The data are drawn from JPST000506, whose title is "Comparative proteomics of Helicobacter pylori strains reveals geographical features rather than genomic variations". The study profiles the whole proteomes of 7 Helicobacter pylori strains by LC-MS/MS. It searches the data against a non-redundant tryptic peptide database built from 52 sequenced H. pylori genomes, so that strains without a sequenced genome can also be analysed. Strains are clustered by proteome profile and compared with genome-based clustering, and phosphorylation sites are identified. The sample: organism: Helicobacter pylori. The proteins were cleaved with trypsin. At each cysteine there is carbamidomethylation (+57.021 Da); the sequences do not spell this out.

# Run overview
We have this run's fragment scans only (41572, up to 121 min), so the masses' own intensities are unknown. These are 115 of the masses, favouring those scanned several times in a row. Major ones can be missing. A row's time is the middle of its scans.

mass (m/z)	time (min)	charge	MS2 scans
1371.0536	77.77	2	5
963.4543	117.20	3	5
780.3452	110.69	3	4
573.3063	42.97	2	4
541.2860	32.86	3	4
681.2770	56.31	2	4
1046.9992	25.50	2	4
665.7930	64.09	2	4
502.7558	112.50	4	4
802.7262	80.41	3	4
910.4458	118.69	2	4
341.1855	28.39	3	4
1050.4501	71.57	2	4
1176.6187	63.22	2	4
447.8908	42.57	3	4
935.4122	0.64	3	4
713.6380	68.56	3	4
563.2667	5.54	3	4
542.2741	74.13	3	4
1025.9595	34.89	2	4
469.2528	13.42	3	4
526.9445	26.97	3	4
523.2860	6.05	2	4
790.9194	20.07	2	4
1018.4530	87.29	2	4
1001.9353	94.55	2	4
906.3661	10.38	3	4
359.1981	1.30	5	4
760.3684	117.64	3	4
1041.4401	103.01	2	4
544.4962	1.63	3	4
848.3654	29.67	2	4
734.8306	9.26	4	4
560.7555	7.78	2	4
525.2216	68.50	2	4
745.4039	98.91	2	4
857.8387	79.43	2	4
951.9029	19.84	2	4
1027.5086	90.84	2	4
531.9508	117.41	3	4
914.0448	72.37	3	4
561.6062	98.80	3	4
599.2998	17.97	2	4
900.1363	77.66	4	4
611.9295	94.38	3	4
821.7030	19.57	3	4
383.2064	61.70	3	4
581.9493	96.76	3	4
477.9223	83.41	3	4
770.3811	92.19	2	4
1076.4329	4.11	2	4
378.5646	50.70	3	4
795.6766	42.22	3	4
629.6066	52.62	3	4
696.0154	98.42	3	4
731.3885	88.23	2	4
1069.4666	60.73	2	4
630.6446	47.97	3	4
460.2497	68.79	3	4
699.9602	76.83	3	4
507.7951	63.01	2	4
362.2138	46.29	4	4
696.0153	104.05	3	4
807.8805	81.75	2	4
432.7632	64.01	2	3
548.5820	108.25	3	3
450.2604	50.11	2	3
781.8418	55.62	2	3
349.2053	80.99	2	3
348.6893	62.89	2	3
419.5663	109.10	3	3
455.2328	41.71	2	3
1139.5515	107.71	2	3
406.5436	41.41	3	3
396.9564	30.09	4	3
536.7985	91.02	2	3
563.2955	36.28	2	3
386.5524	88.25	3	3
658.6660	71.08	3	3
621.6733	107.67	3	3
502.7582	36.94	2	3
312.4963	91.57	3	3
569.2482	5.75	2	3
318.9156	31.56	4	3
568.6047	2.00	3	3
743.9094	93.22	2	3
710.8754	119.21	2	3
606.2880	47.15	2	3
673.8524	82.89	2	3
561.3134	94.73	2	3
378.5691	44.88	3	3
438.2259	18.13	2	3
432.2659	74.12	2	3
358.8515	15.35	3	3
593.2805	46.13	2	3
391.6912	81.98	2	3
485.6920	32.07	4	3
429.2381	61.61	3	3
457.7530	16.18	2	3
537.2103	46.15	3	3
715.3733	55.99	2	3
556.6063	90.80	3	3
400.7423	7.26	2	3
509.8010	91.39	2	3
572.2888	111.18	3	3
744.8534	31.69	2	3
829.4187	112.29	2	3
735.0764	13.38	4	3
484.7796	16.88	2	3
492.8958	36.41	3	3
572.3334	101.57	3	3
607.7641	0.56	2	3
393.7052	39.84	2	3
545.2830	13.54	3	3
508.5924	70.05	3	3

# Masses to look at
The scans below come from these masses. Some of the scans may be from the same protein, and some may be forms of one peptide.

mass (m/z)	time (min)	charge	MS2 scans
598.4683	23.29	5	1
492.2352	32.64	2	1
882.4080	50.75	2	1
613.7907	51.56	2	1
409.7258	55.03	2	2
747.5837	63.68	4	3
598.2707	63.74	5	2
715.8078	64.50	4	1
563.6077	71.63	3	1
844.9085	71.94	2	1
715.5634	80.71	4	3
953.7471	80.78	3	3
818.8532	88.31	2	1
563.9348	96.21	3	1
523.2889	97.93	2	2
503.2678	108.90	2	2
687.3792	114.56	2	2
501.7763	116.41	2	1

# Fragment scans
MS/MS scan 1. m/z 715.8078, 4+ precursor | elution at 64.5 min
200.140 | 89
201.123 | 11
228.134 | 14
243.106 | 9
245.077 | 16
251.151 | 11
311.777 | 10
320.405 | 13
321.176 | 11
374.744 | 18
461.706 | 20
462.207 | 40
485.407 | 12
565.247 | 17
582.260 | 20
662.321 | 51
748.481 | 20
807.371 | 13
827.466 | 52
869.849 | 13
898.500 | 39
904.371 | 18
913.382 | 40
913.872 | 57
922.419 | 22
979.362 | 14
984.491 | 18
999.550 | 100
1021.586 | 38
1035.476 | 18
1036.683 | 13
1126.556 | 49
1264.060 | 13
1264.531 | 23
Potential peptides:
#1 TQQHSPQDLSN[Deamidated]EETTEANHFEDSSK, moderate, 70%
#2 TQQHSPQDLSNEETTEAN[Deamidated]HFEDSSK, very weak, 10%
Positional isomers that this scan does not fully resolve.
Peak annotations (top candidate): 321.18 [y(3)]; 461.71 [b(8)(2+)]; 565.25 [y(5)]; 582.26 [b(5)]; 807.37 [b(7)]; 869.85 [y(15)(2+)]; 904.37 [y(16)-18(2+)]; 913.38 [y(16)(2+)]; 913.87 [b(16)(2+)]; 922.42 [b(8)]; 1035.48 [b(9)]; 1264.53 [y(11)]

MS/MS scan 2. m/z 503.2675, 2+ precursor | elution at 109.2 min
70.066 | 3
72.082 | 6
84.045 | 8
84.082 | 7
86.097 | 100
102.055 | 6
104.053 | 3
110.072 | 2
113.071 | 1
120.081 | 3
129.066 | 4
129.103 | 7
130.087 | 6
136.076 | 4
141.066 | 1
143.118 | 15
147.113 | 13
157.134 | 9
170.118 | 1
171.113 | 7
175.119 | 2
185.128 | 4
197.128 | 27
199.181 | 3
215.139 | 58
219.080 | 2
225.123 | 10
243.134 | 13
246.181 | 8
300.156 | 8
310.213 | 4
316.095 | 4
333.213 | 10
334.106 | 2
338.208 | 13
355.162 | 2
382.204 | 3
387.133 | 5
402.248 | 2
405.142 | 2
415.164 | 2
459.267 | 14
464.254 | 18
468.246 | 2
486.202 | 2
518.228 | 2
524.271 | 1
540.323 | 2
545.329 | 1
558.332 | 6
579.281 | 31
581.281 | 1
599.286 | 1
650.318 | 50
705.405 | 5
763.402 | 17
Potential peptides:
#1 ELLADMSVK, very strong, 99%
Peak annotations: 72.08 [imm V]; 84.05 [imm E-18]; 84.08 [imm K-17]; 86.10 [imm L/I]; 102.06 [a(1)]; 104.05 [imm M]; 129.10 [y(1)-18]; 130.09 [y(1)-17]; 147.11 [y(1)]; 157.13 [internal LA-28]; 185.13 [internal LA]; 215.14 [a(2)]; 219.08 [internal MS]; 225.12 [b(2)-18]; 243.13 [b(2)]; 246.18 [y(2)]; 300.16 [internal LAD]; 316.10 [internal DMS-18]; 333.21 [y(3)]; 334.11 [internal DMS]; 338.21 [b(3)-18]; 382.20 [y(7)(2+)]; 405.14 [internal ADMS]; 464.25 [y(4)]; 524.27 [b(5)-18]; 579.28 [y(5)]; 650.32 [y(6)]; 763.40 [y(7)]

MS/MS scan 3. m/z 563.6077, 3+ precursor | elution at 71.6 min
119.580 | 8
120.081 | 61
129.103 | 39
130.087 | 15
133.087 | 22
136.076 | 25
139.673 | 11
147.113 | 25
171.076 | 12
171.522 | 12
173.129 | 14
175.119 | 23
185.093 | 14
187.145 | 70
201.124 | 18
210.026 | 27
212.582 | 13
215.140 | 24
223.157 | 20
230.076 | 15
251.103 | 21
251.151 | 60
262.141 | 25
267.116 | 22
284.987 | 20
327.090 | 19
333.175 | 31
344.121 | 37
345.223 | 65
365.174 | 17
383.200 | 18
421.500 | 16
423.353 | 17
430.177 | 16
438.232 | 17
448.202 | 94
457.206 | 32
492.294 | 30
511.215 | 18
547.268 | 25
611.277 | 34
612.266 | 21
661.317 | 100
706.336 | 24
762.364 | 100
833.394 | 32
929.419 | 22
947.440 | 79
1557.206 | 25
Potential peptides:
#1 NGGDIATINATNVDADK, very strong, 99%
Peak annotations: 129.10 [y(1)-18]; 130.09 [y(1)-17]; 147.11 [y(1)]; 187.15 [internal TI-28]; 215.14 [internal TI]; 230.08 [internal GGD]; 262.14 [y(2)]; 327.09 [b(4)-17]; 333.18 [y(3)]; 344.12 [b(4)]; 448.20 [y(4)]; 457.21 [b(5)]; 511.22 [b(6)-17]; 547.27 [y(5)]; 611.28 [b(7)-18]; 612.27 [b(7)-17]; 661.32 [y(6)]; 762.36 [y(7)]; 833.39 [y(8)]; 929.42 [y(9)-18]; 947.44 [y(9)]

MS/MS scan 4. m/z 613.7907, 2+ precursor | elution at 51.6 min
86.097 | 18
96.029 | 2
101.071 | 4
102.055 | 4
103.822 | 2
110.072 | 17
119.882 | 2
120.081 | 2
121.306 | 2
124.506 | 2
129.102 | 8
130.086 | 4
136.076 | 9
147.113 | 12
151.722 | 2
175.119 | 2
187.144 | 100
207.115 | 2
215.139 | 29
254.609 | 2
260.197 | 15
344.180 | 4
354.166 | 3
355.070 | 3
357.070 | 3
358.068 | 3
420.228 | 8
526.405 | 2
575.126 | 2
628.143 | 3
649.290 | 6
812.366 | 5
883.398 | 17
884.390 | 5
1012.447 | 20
Potential peptides:
#1 TLEAYNDCIK, very strong, 99%
Peak annotations: 86.10 [imm L/I]; 102.06 [imm E]; 129.10 [y(1)-18]; 130.09 [y(1)-17]; 136.08 [imm Y]; 147.11 [y(1)]; 187.14 [a(2)]; 215.14 [b(2)]; 260.20 [y(2)]; 344.18 [b(3)]; 420.23 [y(3)]; 649.29 [y(5)]; 812.37 [y(6)]; 883.40 [y(7)]; 1012.45 [y(8)]

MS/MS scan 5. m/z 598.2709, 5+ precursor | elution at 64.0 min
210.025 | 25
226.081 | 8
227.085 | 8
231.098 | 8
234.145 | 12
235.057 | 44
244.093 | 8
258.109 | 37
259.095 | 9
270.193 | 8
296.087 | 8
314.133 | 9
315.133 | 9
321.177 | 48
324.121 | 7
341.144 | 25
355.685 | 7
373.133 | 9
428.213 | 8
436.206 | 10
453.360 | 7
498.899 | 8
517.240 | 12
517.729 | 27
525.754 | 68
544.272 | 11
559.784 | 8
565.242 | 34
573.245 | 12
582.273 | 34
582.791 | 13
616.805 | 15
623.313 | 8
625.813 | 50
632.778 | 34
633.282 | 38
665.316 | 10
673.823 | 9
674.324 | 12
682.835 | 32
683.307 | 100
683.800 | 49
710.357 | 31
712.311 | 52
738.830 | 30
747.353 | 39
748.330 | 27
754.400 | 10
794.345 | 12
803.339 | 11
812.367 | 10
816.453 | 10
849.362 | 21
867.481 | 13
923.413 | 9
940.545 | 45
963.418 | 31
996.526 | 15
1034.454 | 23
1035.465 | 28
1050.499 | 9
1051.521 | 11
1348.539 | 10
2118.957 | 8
Potential peptides:
#1 KTQQHSPQDLSNEETTEANHFEDSSK, very strong, 99%
Peak annotations: 231.10 [internal ET]; 234.15 [y(2)]; 244.09 [internal QD]; 259.10 [internal EE]; 315.13 [internal EAN]; 321.18 [y(3)]; 341.14 [internal PQD]; 355.69 [b(6)(2+)]; 436.21 [y(4)]; 517.24 [b(9)-17(2+)]; 517.73 [y(9)(2+)]; 525.75 [b(9)(2+)]; 565.24 [y(5)]; 573.25 [y(10)-18(2+)]; 616.81 [b(11)-18(2+)]; 625.81 [b(11)(2+)]; 632.78 [y(11)(2+)]; 633.28 [y(11)(2+) 13C]; 673.82 [b(12)-18(2+)]; 674.32 [b(12)-17(2+)]; 682.84 [b(12)(2+)]; 683.31 [y(12)(2+)]; 710.36 [b(6)]; 712.31 [y(6)]; 738.83 [b(13)-17(2+)]; 747.35 [b(13)(2+)]; 803.34 [y(14)-18(2+)]; 849.36 [y(7)]; 963.42 [y(8)]; 1034.45 [y(9)]; 1035.47 [y(9) 13C]; 1050.50 [b(9)]

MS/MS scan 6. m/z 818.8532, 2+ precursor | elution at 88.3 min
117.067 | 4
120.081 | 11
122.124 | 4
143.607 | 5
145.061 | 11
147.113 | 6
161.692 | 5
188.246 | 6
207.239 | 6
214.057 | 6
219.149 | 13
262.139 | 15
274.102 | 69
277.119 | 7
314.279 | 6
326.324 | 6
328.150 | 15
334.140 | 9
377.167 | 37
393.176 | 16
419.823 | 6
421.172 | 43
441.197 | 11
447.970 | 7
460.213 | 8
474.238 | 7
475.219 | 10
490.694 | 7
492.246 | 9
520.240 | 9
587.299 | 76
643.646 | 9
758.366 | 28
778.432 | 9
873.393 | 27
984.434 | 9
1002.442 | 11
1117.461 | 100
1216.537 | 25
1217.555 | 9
Potential peptides:
#1 SGEFVDEN[Deamidated]GNPIDDK, very strong, 99%
Peak annotations: 117.07 [a(2)]; 120.08 [imm F]; 145.06 [b(2)]; 147.11 [y(1)]; 262.14 [y(2)]; 274.10 [b(3)]; 277.12 [internal EF]; 334.14 [internal GEF]; 377.17 [y(3)]; 393.18 [a(4)]; 421.17 [b(4)]; 441.20 [internal PIDD]; 492.25 [a(5)]; 520.24 [b(5)]; 587.30 [y(5)]; 758.37 [y(7)]; 873.39 [y(8)]; 984.43 [y(9)-18]; 1002.44 [y(9)]; 1117.46 [y(10)]; 1216.54 [y(11)]

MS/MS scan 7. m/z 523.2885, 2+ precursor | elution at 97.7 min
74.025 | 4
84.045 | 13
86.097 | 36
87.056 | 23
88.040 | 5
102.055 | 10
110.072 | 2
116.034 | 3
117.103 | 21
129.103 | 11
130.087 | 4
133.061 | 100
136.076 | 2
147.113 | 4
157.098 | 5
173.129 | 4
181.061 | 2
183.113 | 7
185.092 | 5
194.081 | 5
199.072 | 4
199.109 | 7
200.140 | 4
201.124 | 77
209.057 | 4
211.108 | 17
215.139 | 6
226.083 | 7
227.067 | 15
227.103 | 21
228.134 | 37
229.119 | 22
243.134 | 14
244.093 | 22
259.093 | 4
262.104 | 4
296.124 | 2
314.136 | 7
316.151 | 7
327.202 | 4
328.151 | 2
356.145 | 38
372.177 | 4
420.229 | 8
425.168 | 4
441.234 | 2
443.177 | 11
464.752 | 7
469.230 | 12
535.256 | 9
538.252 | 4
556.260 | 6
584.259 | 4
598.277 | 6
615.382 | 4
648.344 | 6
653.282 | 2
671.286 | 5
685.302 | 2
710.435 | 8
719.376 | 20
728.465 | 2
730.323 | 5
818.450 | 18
Potential peptides:
#1 VQVALDCLK, very strong, 99%
Peak annotations: 84.05 [imm Q-17]; 86.10 [imm L/I]; 88.04 [imm D]; 129.10 [y(1)-18]; 130.09 [y(1)-17]; 147.11 [y(1)]; 200.14 [a(2)]; 211.11 [b(2)-17]; 228.13 [b(2)]; 327.20 [b(3)]; 420.23 [y(3)]; 464.75 [y(8)-18(2+)]; 535.26 [y(4)]; 648.34 [y(5)]; 719.38 [y(6)]; 818.45 [y(7)]

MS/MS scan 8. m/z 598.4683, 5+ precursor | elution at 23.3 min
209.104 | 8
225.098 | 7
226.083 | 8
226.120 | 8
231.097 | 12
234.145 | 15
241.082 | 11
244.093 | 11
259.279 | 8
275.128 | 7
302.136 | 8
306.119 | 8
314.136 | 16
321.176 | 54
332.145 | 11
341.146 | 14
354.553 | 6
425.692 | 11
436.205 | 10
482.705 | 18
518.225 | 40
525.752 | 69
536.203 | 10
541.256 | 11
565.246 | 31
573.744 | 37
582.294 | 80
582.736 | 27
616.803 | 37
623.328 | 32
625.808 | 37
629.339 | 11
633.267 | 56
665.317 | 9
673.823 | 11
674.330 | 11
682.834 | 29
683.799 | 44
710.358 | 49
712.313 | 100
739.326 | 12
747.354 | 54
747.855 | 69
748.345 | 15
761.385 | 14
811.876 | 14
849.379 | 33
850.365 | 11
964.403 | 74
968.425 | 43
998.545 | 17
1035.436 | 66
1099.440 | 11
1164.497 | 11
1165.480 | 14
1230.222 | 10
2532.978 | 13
Against scan 5, the neutral mass is about 0.99 Da heavier. Shared peaks include scan 5's b(12)(2+), b(13)(2+), y(2), y(3), y(4), y(5), y(6) and y(7). Shifted by that mass, divided by the ion's charge: scan 5's y(8) to 964.40, y(9) to 1035.44, y(9)(2+) to 518.23, y(11)(2+) to 633.27, y(12)(2+) to 683.80.
Potential peptides:
#1 KTQQHSPQDLSNEETTEAN[Deamidated]HFEDSSK, very strong, 99%
Peak annotations: 225.10 [internal HS]; 226.12 [internal PQ]; 231.10 [internal ET]; 234.15 [y(2)]; 244.09 [internal QD]; 302.14 [internal TEA]; 314.14 [internal ETT-18]; 321.18 [y(3)]; 332.15 [internal ETT]; 341.15 [internal PQD]; 436.21 [y(4)]; 482.71 [y(8)(2+)]; 518.23 [y(9)(2+)]; 525.75 [b(9)(2+)]; 565.25 [y(5)]; 573.74 [y(10)-18(2+)]; 582.29 [b(10)(2+)]; 582.74 [y(10)(2+)]; 616.80 [b(11)-18(2+)]; 623.33 [b(5)]; 625.81 [b(11)(2+)]; 633.27 [y(11)(2+)]; 673.82 [b(12)-18(2+)]; 674.33 [b(12)-17(2+)]; 682.83 [b(12)(2+)]; 683.80 [y(12)(2+)]; 710.36 [b(6)]; 712.31 [y(6)]; 747.35 [b(13)(2+)]; 747.86 [b(13)(2+) 13C]; 811.88 [b(14)(2+)]; 849.38 [y(7)]; 964.40 [y(8)]; 968.43 [b(17)-18(2+)]; 1035.44 [y(9)]; 1164.50 [y(10)]

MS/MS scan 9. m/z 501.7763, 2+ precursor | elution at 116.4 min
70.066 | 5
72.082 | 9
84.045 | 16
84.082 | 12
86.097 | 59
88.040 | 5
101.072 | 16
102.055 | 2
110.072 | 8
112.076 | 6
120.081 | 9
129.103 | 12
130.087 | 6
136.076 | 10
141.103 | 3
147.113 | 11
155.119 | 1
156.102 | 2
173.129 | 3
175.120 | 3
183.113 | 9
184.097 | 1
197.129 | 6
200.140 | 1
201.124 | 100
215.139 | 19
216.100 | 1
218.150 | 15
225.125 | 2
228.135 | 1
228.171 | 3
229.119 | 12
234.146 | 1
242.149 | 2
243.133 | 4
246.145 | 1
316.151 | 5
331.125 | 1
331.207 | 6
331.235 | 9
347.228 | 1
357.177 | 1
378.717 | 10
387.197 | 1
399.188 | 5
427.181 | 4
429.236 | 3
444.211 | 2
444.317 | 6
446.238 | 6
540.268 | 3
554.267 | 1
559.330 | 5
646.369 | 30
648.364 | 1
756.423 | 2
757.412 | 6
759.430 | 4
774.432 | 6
Potential peptides:
#1 DLQSDILAK, very strong, 99%
Peak annotations: 84.05 [imm Q-17]; 84.08 [imm K-17]; 86.10 [imm L/I]; 88.04 [a(1)]; 101.07 [imm Q]; 129.10 [y(1)-18]; 130.09 [y(1)-17]; 147.11 [y(1)]; 200.14 [y(2)-18]; 201.12 [a(2)]; 216.10 [internal QS]; 218.15 [y(2)]; 229.12 [b(2)]; 242.15 [internal LQ]; 316.15 [internal SDI]; 331.13 [internal QSD]; 331.24 [y(3)]; 357.18 [b(3)]; 378.72 [y(7)-18(2+)]; 427.18 [b(4)-17]; 429.24 [internal SDIL]; 444.21 [b(4)]; 444.32 [y(4)]; 646.37 [y(6)]; 756.42 [y(7)-18]; 757.41 [y(7)-17]; 774.43 [y(7)]

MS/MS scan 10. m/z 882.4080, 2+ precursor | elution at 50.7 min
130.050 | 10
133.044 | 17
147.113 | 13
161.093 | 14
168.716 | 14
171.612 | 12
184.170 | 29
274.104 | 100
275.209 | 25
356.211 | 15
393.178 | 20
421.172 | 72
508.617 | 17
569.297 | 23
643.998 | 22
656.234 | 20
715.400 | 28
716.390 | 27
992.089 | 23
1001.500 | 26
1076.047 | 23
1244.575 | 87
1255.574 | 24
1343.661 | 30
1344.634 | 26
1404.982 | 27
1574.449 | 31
Compared with scan 6, the neutral mass is about 127.11 Da heavier. Shared peaks include that scan's b(3), b(4) and y(1). Shifted by that mass: scan 6's y(10) to 1244.58 (y(11) here), y(11) to 1343.66 (y(12) here).
Potential peptides:
#1 SGEFVDENGNPIDDKK, strong, 90%
Peak annotations: 147.11 [y(1)]; 274.10 [b(3)]; 275.21 [y(2)]; 393.18 [a(4)]; 421.17 [b(4)]; 569.30 [internal PIDDK]; 715.40 [y(6)]; 1244.58 [y(11)]; 1343.66 [y(12)]

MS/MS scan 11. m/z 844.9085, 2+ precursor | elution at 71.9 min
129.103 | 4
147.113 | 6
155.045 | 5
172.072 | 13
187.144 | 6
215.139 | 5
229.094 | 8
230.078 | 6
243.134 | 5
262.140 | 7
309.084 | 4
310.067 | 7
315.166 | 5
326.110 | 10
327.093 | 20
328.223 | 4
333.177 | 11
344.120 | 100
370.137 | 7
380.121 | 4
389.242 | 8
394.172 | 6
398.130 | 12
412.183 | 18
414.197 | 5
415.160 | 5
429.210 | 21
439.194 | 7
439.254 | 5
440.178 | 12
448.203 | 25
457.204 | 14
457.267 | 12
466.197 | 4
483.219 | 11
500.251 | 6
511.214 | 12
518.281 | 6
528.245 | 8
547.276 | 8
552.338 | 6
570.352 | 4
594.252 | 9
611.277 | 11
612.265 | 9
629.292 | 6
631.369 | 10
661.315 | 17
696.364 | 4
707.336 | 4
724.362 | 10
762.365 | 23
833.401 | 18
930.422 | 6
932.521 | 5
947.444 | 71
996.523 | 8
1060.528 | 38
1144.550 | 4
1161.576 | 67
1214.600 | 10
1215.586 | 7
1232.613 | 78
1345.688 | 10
Same neutral mass as scan 3, in a different charge state and at about the same time. Shared peaks include that scan's y(2), y(3), y(4), y(5), y(6), y(7), y(8) and y(9).
Potential peptides:
#1 NGGDIATINATNVDADK, very strong, 99%
Peak annotations: 129.10 [y(1)-18]; 147.11 [y(1)]; 155.05 [b(2)-17]; 172.07 [b(2)]; 187.14 [internal TI-28]; 215.14 [internal TI]; 229.09 [b(3)]; 230.08 [internal GGD]; 262.14 [y(2)]; 315.17 [y(3)-18]; 326.11 [b(4)-18]; 327.09 [b(4)-17]; 333.18 [y(3)]; 344.12 [b(4)]; 429.21 [a(5)]; 439.19 [b(5)-18]; 440.18 [b(5)-17]; 448.20 [y(4)]; 457.20 [b(5)]; 500.25 [a(6)]; 511.21 [b(6)-17]; 528.25 [b(6)]; 547.28 [y(5)]; 611.28 [b(7)-18]; 612.27 [b(7)-17]; 629.29 [b(7)]; 661.32 [y(6)]; 724.36 [b(8)-18]; 762.37 [y(7)]; 833.40 [y(8)]; 930.42 [y(9)-17]; 947.44 [y(9)]; 1060.53 [y(10)]; 1144.55 [y(11)-17]; 1161.58 [y(11)]; 1214.60 [y(12)-18]; 1215.59 [y(12)-17]; 1232.61 [y(12)]; 1345.69 [y(13)]

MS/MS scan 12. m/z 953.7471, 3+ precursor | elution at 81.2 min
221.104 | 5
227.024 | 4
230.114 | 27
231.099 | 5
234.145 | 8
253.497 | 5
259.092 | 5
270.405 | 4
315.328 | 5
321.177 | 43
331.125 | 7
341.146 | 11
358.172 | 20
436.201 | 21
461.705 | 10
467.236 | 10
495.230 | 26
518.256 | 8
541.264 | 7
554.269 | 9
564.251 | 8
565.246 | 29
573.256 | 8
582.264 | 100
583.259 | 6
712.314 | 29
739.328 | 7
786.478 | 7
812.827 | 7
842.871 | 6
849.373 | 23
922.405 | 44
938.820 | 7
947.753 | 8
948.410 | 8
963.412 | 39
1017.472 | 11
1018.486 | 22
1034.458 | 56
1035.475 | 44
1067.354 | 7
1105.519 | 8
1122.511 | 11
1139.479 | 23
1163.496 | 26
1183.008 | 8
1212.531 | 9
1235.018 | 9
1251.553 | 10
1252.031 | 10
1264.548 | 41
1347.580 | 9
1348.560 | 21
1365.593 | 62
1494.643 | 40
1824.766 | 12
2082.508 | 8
Against scan 5, the neutral mass is about 128.10 Da lighter. The peaks in common include scan 5's y(2), y(3), y(4), y(5), y(6), y(7), y(8) and y(9). Moved by the same mass, divided by the ion's charge: scan 5's b(6) to 582.26 (b(5) here), b(9) to 922.41 (b(8) here), b(9)(2+) to 461.71 (b(8)(2+) here).
Potential peptides:
#1 TQQHSPQDLSNEETTEANHFEDSSK, very strong, 99%
Peak annotations: 230.11 [b(2)]; 231.10 [internal ET]; 234.15 [y(2)]; 259.09 [internal EE]; 321.18 [y(3)]; 331.13 [internal SNE]; 341.15 [b(3)-17]; 358.17 [b(3)]; 436.20 [y(4)]; 461.71 [b(8)(2+)]; 467.24 [a(4)]; 495.23 [b(4)]; 518.26 [b(9)(2+)]; 541.26 [internal PQDLS]; 554.27 [a(5)]; 564.25 [b(5)-18]; 565.25 [y(5)]; 573.26 [y(10)-18(2+)]; 582.26 [b(5)]; 712.31 [y(6)]; 739.33 [b(13)-17(2+)]; 849.37 [y(7)]; 922.41 [b(8)]; 947.75 [prec-18(3+)]; 963.41 [y(8)]; 1017.47 [b(9)-18]; 1034.46 [y(9)]; 1035.48 [b(9)]; 1122.51 [b(10)]; 1139.48 [y(20)(2+)]; 1163.50 [y(10)]; 1183.01 [y(21)(2+)]; 1212.53 [b(21)(2+)]; 1251.55 [y(22)(2+)]; 1264.55 [y(11)]; 1347.58 [b(12)-18]; 1348.56 [b(12)-17]; 1365.59 [b(12)]; 1494.64 [b(13)]; 1824.77 [y(16)]

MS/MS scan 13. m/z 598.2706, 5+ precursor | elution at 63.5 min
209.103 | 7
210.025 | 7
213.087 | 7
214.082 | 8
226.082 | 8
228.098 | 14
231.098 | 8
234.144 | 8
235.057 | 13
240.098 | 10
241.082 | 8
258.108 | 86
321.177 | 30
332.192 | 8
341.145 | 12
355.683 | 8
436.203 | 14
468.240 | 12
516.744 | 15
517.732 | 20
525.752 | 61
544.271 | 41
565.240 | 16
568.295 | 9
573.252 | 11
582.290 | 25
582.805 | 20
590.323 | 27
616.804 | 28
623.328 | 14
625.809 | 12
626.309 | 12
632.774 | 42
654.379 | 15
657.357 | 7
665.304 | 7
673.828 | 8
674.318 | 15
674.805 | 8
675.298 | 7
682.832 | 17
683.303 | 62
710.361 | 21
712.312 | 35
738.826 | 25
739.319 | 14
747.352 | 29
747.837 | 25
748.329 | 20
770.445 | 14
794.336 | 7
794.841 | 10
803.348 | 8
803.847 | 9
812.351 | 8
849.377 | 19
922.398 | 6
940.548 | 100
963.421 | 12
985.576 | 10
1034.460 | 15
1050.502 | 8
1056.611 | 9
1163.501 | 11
The same precursor as scan 5. Recurring here: scan 5's y(5), y(6), y(7), y(8), y(9), y(9)(2+), y(11)(2+) and y(12)(2+).
Potential peptides:
#1 KTQQHSPQDLSNEETTEANHFEDSSK, very strong, 99%
Peak annotations: 213.09 [internal ET-18]; 231.10 [internal ET]; 234.14 [y(2)]; 321.18 [y(3)]; 341.15 [internal PQD]; 355.68 [b(6)(2+)]; 436.20 [y(4)]; 468.24 [b(8)(2+)]; 516.74 [b(9)-18(2+)]; 517.73 [y(9)(2+)]; 525.75 [b(9)(2+)]; 565.24 [y(5)]; 573.25 [y(10)-18(2+)]; 582.29 [b(10)(2+)]; 616.80 [b(11)-18(2+)]; 623.33 [b(5)]; 625.81 [b(11)(2+)]; 626.31 [b(11)(2+) 13C]; 632.77 [y(11)(2+)]; 673.83 [b(12)-18(2+)]; 674.32 [b(12)-17(2+)]; 682.83 [b(12)(2+)]; 683.30 [y(12)(2+)]; 710.36 [b(6)]; 712.31 [y(6)]; 738.83 [b(13)-17(2+)]; 739.32 [y(13)-17(2+)]; 747.35 [b(13)(2+)]; 803.35 [b(14)-17(2+)]; 803.85 [b(14)-17(2+) 13C]; 812.35 [y(14)(2+)]; 849.38 [y(7)]; 963.42 [y(8)]; 1034.46 [y(9)]; 1050.50 [b(9)]; 1163.50 [y(10)]

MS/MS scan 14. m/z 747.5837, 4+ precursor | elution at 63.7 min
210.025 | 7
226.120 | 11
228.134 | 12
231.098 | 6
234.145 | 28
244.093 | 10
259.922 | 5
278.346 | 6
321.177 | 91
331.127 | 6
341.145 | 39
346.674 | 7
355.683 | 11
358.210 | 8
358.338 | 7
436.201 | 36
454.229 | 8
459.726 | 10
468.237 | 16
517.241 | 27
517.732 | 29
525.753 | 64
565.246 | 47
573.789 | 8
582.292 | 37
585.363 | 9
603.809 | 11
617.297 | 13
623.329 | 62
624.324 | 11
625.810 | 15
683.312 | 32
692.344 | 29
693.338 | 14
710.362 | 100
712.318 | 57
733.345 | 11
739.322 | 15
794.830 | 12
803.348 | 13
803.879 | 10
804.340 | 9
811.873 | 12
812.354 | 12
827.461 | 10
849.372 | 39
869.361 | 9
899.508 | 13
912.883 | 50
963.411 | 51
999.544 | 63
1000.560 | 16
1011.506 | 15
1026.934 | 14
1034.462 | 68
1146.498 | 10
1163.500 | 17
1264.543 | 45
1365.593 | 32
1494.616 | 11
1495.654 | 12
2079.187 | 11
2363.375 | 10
Same neutral mass as scan 13, at another charge and at about the same time. The peaks in common include that scan's y(6), y(7), y(8), y(9), y(9)(2+), y(10), y(12)(2+) and y(14)(2+).
Potential peptides:
#1 KTQQHSPQDLSNEETTEANHFEDSSK, very strong, 99%
Peak annotations: 226.12 [internal PQ]; 231.10 [internal ET]; 234.15 [y(2)]; 244.09 [internal QD]; 321.18 [y(3)]; 331.13 [internal SNE]; 341.15 [internal PQD]; 346.67 [b(6)-18(2+)]; 355.68 [b(6)(2+)]; 358.21 [b(3)]; 436.20 [y(4)]; 454.23 [internal PQDL]; 459.73 [b(8)-17(2+)]; 468.24 [b(8)(2+)]; 517.24 [b(9)-17(2+)]; 517.73 [y(9)(2+)]; 525.75 [b(9)(2+)]; 565.25 [y(5)]; 573.79 [b(10)-17(2+)]; 582.29 [b(10)(2+)]; 617.30 [b(11)-17(2+)]; 623.33 [b(5)]; 625.81 [b(11)(2+)]; 683.31 [y(12)(2+)]; 692.34 [b(6)-18]; 693.34 [b(6)-17]; 710.36 [b(6)]; 712.32 [y(6)]; 739.32 [y(13)-17(2+)]; 803.35 [b(14)-17(2+)]; 811.87 [b(14)(2+)]; 812.35 [y(14)(2+)]; 849.37 [y(7)]; 869.36 [y(15)(2+)]; 912.88 [y(16)(2+)]; 963.41 [y(8)]; 1026.93 [y(18)(2+)]; 1034.46 [y(9)]; 1163.50 [y(10)]; 1264.54 [y(11)]; 1365.59 [y(12)]; 1494.62 [y(13)]

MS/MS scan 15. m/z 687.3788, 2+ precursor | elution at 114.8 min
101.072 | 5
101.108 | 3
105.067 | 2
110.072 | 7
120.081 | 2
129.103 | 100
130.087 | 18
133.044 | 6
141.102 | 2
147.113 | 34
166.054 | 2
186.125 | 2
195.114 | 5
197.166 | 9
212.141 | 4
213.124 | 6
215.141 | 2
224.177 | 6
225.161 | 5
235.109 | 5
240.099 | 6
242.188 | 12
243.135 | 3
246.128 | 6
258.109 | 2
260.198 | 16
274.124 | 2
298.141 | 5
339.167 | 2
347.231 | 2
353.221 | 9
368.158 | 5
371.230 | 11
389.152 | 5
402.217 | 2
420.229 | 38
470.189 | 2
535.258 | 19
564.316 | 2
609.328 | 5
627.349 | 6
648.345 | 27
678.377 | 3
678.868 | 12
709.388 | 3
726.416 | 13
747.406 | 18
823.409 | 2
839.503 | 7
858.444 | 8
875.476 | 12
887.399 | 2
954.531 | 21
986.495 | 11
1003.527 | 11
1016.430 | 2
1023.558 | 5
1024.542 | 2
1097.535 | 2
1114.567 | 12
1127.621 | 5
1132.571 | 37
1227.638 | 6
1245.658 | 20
Potential peptides:
#1 KLEQQVLDCLK, very strong, 99%
Peak annotations: 101.07 [imm Q]; 101.11 [a(1)]; 129.10 [y(1)-18]; 130.09 [y(1)-17]; 133.04 [imm C(cam)]; 147.11 [y(1)]; 215.14 [internal LE-28]; 224.18 [b(2)-18]; 225.16 [b(2)-17]; 240.10 [internal EQ-18]; 242.19 [b(2)]; 243.14 [internal LE]; 246.13 [internal CL-28]; 258.11 [internal EQ]; 260.20 [y(2)]; 274.12 [internal CL]; 353.22 [b(3)-18]; 371.23 [b(3)]; 389.15 [internal LDC]; 402.22 [y(3)-18]; 420.23 [y(3)]; 535.26 [y(4)]; 627.35 [b(5)]; 648.35 [y(5)]; 678.38 [prec-18(2+)]; 678.87 [prec-17(2+)]; 709.39 [b(6)-17]; 726.42 [b(6)]; 747.41 [y(6)]; 839.50 [b(7)]; 858.44 [y(7)-17]; 875.48 [y(7)]; 954.53 [b(8)]; 986.50 [y(8)-17]; 1003.53 [y(8)]; 1097.54 [b(9)-17]; 1114.57 [b(9)]; 1132.57 [y(9)]; 1227.64 [b(10)]; 1245.66 [y(10)]

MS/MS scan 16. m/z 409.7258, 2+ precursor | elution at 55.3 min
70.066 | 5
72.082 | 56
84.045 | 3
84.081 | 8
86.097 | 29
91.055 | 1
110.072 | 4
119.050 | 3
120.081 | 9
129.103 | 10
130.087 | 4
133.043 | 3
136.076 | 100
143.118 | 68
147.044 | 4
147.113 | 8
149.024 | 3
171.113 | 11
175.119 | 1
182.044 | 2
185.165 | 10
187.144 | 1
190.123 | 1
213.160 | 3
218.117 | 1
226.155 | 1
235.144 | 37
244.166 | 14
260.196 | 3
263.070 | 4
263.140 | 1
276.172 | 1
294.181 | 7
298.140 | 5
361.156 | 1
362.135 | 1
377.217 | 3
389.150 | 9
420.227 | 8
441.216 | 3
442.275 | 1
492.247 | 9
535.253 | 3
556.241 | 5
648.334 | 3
Potential peptides:
#1 AVLDCLK, very strong, 98%
Peak annotations: 72.08 [imm V]; 84.08 [imm K-17]; 86.10 [imm L/I]; 129.10 [y(1)-18]; 130.09 [y(1)-17]; 133.04 [imm C(cam)]; 143.12 [a(2)]; 147.11 [y(1)]; 171.11 [b(2)]; 185.17 [internal VL-28]; 213.16 [internal VL]; 260.20 [y(2)]; 389.15 [internal LDC]; 420.23 [y(3)]; 535.25 [y(4)]; 648.33 [y(5)]

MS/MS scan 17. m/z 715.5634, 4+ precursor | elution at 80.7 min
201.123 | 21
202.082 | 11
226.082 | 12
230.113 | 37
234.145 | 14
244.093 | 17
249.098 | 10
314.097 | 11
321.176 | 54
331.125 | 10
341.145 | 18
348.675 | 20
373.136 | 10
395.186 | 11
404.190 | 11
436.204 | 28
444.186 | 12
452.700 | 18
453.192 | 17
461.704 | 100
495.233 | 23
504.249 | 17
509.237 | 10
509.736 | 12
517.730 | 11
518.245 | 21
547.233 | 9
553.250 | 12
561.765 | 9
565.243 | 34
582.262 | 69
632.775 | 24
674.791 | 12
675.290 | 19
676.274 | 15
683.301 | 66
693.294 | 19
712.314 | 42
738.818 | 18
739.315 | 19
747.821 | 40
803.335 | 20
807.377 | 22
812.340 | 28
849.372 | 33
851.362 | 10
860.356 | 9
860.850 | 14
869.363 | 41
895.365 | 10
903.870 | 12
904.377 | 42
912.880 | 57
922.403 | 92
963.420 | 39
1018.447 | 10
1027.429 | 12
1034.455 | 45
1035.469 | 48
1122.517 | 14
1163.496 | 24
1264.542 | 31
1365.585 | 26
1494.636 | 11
The same neutral mass as scan 12, in a different charge state. Recurring here: that scan's y(4), y(5), y(6), y(7), y(8), y(9), y(10) and y(11).
Potential peptides:
#1 TQQHSPQDLSNEETTEANHFEDSSK, very strong, 99%
Peak annotations: 201.12 [internal LS]; 202.08 [internal SN]; 230.11 [b(2)]; 234.15 [y(2)]; 244.09 [internal QD]; 321.18 [y(3)]; 331.13 [internal SNE]; 341.15 [b(3)-17]; 373.14 [internal NEE]; 395.19 [b(7)-18(2+)]; 404.19 [b(7)(2+)]; 436.20 [y(4)]; 452.70 [b(8)-18(2+)]; 453.19 [b(8)-17(2+)]; 461.70 [b(8)(2+)]; 495.23 [b(4)]; 509.24 [b(9)-18(2+)]; 509.74 [b(9)-17(2+)]; 517.73 [y(9)(2+)]; 518.25 [b(9)(2+)]; 547.23 [y(5)-18]; 553.25 [b(10)-17(2+)]; 561.77 [b(10)(2+)]; 565.24 [y(5)]; 582.26 [b(5)]; 632.78 [y(11)(2+)]; 674.79 [b(12)-17(2+)]; 683.30 [b(12)(2+)]; 712.31 [y(6)]; 738.82 [b(13)-18(2+)]; 739.32 [b(13)-17(2+)]; 747.82 [b(13)(2+)]; 803.34 [y(14)-18(2+)]; 807.38 [b(7)]; 812.34 [y(14)(2+)]; 849.37 [y(7)]; 860.36 [y(15)-18(2+)]; 860.85 [y(15)-17(2+)]; 869.36 [y(15)(2+)]; 903.87 [y(16)-18(2+)]; 912.88 [y(16)(2+)]; 922.40 [b(8)]; 963.42 [y(8)]; 1034.46 [y(9)]; 1122.52 [b(10)]; 1163.50 [y(10)]; 1264.54 [y(11)]; 1494.64 [b(13)]

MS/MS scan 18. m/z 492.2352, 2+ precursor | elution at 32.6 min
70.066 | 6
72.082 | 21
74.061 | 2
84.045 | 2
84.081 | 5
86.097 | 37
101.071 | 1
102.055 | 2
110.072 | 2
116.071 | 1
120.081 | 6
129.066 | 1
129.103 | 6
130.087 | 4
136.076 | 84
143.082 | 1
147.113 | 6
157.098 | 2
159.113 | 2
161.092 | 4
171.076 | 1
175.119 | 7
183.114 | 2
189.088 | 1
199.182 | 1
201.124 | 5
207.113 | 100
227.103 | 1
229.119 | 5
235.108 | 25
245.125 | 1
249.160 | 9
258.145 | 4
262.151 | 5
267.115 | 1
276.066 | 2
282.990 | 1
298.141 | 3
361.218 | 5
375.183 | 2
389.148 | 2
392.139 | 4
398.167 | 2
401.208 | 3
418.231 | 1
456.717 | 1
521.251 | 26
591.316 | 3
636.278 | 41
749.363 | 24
Potential peptides:
#1 AYLDCVSR, very strong, 99%
Peak annotations: 72.08 [imm V]; 86.10 [imm L/I]; 136.08 [imm Y]; 175.12 [y(1)]; 201.12 [internal LD-28]; 207.11 [a(2)]; 229.12 [internal LD]; 235.11 [b(2)]; 245.13 [y(2)-17]; 262.15 [y(2)]; 276.07 [internal DC]; 361.22 [y(3)]; 375.18 [y(6)(2+)]; 389.15 [internal LDC]; 456.72 [y(7)(2+)]; 521.25 [y(4)]; 636.28 [y(5)]; 749.36 [y(6)]

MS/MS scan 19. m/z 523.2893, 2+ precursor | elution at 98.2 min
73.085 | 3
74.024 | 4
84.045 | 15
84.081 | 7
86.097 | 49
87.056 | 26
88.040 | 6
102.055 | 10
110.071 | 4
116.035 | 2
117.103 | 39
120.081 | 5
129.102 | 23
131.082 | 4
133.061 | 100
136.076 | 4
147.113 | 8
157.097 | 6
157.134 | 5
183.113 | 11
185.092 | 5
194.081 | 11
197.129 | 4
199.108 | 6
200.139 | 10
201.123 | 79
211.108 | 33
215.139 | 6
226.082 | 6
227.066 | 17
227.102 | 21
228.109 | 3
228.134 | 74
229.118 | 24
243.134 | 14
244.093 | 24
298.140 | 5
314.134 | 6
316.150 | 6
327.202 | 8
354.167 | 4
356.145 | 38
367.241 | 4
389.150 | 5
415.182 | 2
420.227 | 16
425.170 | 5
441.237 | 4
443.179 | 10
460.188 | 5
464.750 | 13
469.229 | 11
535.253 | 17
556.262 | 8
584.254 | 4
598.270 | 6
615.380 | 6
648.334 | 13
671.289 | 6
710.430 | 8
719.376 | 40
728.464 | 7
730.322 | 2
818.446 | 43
The same precursor as scan 7. Shared peaks include scan 7's b(2), b(3), y(1), y(3), y(4), y(5), y(6) and y(7).
Potential peptides:
#1 VQVALDCLK, very strong, 99%
Peak annotations: 84.05 [imm Q-17]; 84.08 [imm K-17]; 86.10 [imm L/I]; 88.04 [imm D]; 129.10 [y(1)-18]; 147.11 [y(1)]; 200.14 [a(2)]; 211.11 [b(2)-17]; 228.13 [b(2)]; 327.20 [b(3)]; 389.15 [internal LDC]; 420.23 [y(3)]; 460.19 [internal ALDC]; 464.75 [y(8)-18(2+)]; 535.25 [y(4)]; 648.33 [y(5)]; 719.38 [y(6)]; 818.45 [y(7)]

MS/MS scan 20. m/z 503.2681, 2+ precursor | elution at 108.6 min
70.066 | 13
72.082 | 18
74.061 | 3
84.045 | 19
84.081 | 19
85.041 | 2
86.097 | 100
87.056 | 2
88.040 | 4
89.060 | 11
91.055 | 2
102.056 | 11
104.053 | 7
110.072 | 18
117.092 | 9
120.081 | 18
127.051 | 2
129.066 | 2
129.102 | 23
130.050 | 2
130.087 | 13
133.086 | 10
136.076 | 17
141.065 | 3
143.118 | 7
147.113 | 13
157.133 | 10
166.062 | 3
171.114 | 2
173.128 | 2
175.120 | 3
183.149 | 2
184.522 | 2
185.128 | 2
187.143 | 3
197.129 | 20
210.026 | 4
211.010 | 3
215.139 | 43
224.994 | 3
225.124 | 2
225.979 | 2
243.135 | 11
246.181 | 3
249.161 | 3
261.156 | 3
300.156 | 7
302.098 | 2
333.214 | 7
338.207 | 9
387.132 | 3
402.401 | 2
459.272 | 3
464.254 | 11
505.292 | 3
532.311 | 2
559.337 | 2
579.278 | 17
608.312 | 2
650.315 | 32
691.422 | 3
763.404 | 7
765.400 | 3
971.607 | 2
Same precursor as scan 2. The peaks in common include that scan's b(2), y(1), y(2), y(3), y(4), y(5), y(6) and y(7).
Potential peptides:
#1 ELLADMSVK, very strong, 99%
Peak annotations: 72.08 [imm V]; 84.05 [imm E-18]; 84.08 [imm K-17]; 86.10 [imm L/I]; 88.04 [imm D]; 102.06 [a(1)]; 104.05 [imm M]; 129.10 [y(1)-18]; 130.09 [y(1)-17]; 147.11 [y(1)]; 157.13 [internal LA-28]; 185.13 [internal LA]; 215.14 [a(2)]; 225.12 [b(2)-18]; 243.14 [b(2)]; 246.18 [y(2)]; 300.16 [internal LAD]; 333.21 [y(3)]; 338.21 [b(3)-18]; 464.25 [y(4)]; 579.28 [y(5)]; 650.32 [y(6)]; 763.40 [y(7)]

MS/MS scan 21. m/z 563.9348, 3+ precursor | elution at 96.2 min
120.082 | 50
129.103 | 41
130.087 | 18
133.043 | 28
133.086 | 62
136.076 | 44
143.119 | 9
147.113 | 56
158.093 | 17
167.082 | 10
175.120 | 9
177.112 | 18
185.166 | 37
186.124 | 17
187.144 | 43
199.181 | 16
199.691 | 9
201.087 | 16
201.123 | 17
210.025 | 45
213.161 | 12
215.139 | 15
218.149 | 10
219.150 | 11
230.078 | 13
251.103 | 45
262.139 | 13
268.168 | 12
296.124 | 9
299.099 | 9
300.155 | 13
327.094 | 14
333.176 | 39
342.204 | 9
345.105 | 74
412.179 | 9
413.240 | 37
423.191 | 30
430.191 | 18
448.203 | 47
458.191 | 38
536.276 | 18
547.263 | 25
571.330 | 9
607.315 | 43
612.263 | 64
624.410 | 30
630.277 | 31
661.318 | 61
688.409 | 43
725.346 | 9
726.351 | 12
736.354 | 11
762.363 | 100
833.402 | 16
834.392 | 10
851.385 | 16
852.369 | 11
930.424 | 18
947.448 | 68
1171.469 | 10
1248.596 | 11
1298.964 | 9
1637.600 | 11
Relative to scan 11, this peptide measures about 0.98 Da heavier. The peaks in common include that scan's y(2), y(3), y(4), y(5), y(6), y(7), y(8) and y(9). Shifted by that mass: that scan's b(3) to 230.08, b(4) to 345.11, b(5) to 458.19, b(7) to 630.28.
Potential peptides:
#1 N[Deamidated]GGDIATINATNVDADK, very strong, 98%
Peak annotations: 129.10 [y(1)-18]; 130.09 [y(1)-17]; 147.11 [y(1)]; 187.14 [internal TI-28]; 215.14 [internal TI]; 230.08 [b(3)]; 262.14 [y(2)]; 300.16 [internal DIA]; 327.09 [b(4)-18]; 333.18 [y(3)]; 345.11 [b(4)]; 430.19 [y(4)-18]; 448.20 [y(4)]; 458.19 [b(5)]; 547.26 [y(5)]; 612.26 [b(7)-18]; 630.28 [b(7)]; 661.32 [y(6)]; 725.35 [b(8)-18]; 762.36 [y(7)]; 833.40 [y(8)]; 930.42 [y(9)-17]; 947.45 [y(9)]

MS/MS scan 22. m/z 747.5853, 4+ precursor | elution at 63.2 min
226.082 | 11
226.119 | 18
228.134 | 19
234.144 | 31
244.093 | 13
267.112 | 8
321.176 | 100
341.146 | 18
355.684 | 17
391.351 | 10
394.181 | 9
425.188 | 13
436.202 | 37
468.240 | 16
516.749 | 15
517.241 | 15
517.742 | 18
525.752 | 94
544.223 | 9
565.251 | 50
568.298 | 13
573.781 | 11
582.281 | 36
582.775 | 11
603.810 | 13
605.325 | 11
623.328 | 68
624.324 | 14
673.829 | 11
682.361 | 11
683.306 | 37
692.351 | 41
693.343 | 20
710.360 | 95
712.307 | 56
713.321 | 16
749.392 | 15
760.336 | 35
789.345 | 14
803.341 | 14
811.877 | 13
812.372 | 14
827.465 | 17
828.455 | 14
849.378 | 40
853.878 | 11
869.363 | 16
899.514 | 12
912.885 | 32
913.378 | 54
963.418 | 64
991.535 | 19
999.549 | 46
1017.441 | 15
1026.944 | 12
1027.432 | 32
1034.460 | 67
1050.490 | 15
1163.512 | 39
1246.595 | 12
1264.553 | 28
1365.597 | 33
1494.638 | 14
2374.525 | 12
The same neutral mass as scan 13, at another charge and at about the same time. Recurring here: that scan's y(4), y(5), y(6), y(7), y(8), y(9), y(10) and y(12)(2+).
Potential peptides:
#1 KTQQHSPQDLSNEETTEANHFEDSSK, very strong, 99%
Peak annotations: 226.12 [internal PQ]; 234.14 [y(2)]; 244.09 [internal QD]; 321.18 [y(3)]; 341.15 [internal PQD]; 355.68 [b(6)(2+)]; 425.19 [y(7)(2+)]; 436.20 [y(4)]; 468.24 [b(8)(2+)]; 516.75 [b(9)-18(2+)]; 517.24 [b(9)-17(2+)]; 517.74 [b(9)-17(2+) 13C]; 525.75 [b(9)(2+)]; 565.25 [y(5)]; 573.78 [b(10)-17(2+)]; 605.33 [b(5)-18]; 623.33 [b(5)]; 673.83 [b(12)-18(2+)]; 682.36 [a(6)]; 683.31 [y(12)(2+)]; 692.35 [b(6)-18]; 693.34 [b(6)-17]; 710.36 [b(6)]; 712.31 [y(6)]; 803.34 [y(14)-18(2+)]; 811.88 [b(14)(2+)]; 812.37 [b(14)(2+) 13C]; 849.38 [y(7)]; 853.88 [b(15)-17(2+)]; 869.36 [y(15)(2+)]; 912.89 [y(16)(2+)]; 963.42 [y(8)]; 1017.44 [y(9)-17]; 1026.94 [y(18)(2+)]; 1034.46 [y(9)]; 1050.49 [b(9)]; 1163.51 [y(10)]; 1264.55 [y(11)]; 1365.60 [y(12)]; 1494.64 [y(13)]

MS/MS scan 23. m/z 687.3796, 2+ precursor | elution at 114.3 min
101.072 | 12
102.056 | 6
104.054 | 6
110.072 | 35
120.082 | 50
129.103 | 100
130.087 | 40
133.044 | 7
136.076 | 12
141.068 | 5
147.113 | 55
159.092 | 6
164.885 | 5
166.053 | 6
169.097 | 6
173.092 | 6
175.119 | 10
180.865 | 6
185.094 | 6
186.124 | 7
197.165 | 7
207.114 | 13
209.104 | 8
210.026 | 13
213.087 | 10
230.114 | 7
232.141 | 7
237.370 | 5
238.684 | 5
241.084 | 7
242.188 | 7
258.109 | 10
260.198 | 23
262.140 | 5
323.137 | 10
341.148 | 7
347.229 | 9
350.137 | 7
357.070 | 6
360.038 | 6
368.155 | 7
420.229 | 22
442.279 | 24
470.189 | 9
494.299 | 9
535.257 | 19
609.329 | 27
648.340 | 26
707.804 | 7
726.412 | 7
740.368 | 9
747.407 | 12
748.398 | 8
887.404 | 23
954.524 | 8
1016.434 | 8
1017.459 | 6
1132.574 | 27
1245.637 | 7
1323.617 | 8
The same precursor as scan 15. Shared peaks include that scan's b(8), y(1), y(2), y(3), y(4), y(5), y(6) and y(9).
Potential peptides:
#1 KLEQQVLDCLK, very strong, 99%
Peak annotations: 101.07 [imm Q]; 102.06 [imm E]; 129.10 [y(1)-18]; 130.09 [y(1)-17]; 133.04 [imm C(cam)]; 147.11 [y(1)]; 242.19 [b(2)]; 260.20 [y(2)]; 420.23 [y(3)]; 535.26 [y(4)]; 648.34 [y(5)]; 726.41 [b(6)]; 747.41 [y(6)]; 954.52 [b(8)]; 1132.57 [y(9)]
Likely co-fragmented peptide: ETQEM[Oxidation]MDFSIK (2+, m/z 687.80): 347.23 [y(3)]; 494.30 [y(4)]; 609.33 [y(5)]; 740.37 [y(6)]; 887.40 [y(7)]

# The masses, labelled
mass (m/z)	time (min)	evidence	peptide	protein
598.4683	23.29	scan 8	KTQQHSPQDLSNEETTEAN[Deamidated]HFEDSSK	cag7
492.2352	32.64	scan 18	AYLDCVSR	cag7
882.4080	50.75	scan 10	SGEFVDENGNPIDDKK	cag7
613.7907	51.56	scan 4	TLEAYNDCIK	cag7
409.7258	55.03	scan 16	AVLDCLK	cag7
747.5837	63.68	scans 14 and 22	KTQQHSPQDLSNEETTEANHFEDSSK	cag7
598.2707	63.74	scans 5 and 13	KTQQHSPQDLSNEETTEANHFEDSSK	cag7
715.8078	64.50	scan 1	TQQHSPQDLSN[Deamidated]EETTEANHFEDSSK (site uncertain)	cag7
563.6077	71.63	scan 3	NGGDIATINATNVDADK	cag7
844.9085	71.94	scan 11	NGGDIATINATNVDADK	cag7
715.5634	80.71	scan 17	TQQHSPQDLSNEETTEANHFEDSSK	cag7
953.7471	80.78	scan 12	TQQHSPQDLSNEETTEANHFEDSSK	cag7
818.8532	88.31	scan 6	SGEFVDEN[Deamidated]GNPIDDK	cag7
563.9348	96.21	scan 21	N[Deamidated]GGDIATINATNVDADK	cag7
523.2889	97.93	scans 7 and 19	VQVALDCLK	cag7
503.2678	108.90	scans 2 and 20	ELLADMSVK	cag7
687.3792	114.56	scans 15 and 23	KLEQQVLDCLK	cag7
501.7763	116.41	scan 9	DLQSDILAK	cag7

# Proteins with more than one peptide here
- Scans 1, 2, 3, 4, 5, 6, 7, 8, 9, 10, 11, 12, 13, 14, 15, 16, 17, 18, 19, 20, 21, 22 and 23: 12 peptides of Cag pathogenicity island protein 7 (cag7, A0A2Z5VER1). These scans cover residues 13-38, 470-479, 509-517, 613-621, 650-660, 678-686, 768-775, 1431-1437, 1551-1567 and 1654-1669 of its 1929 residues.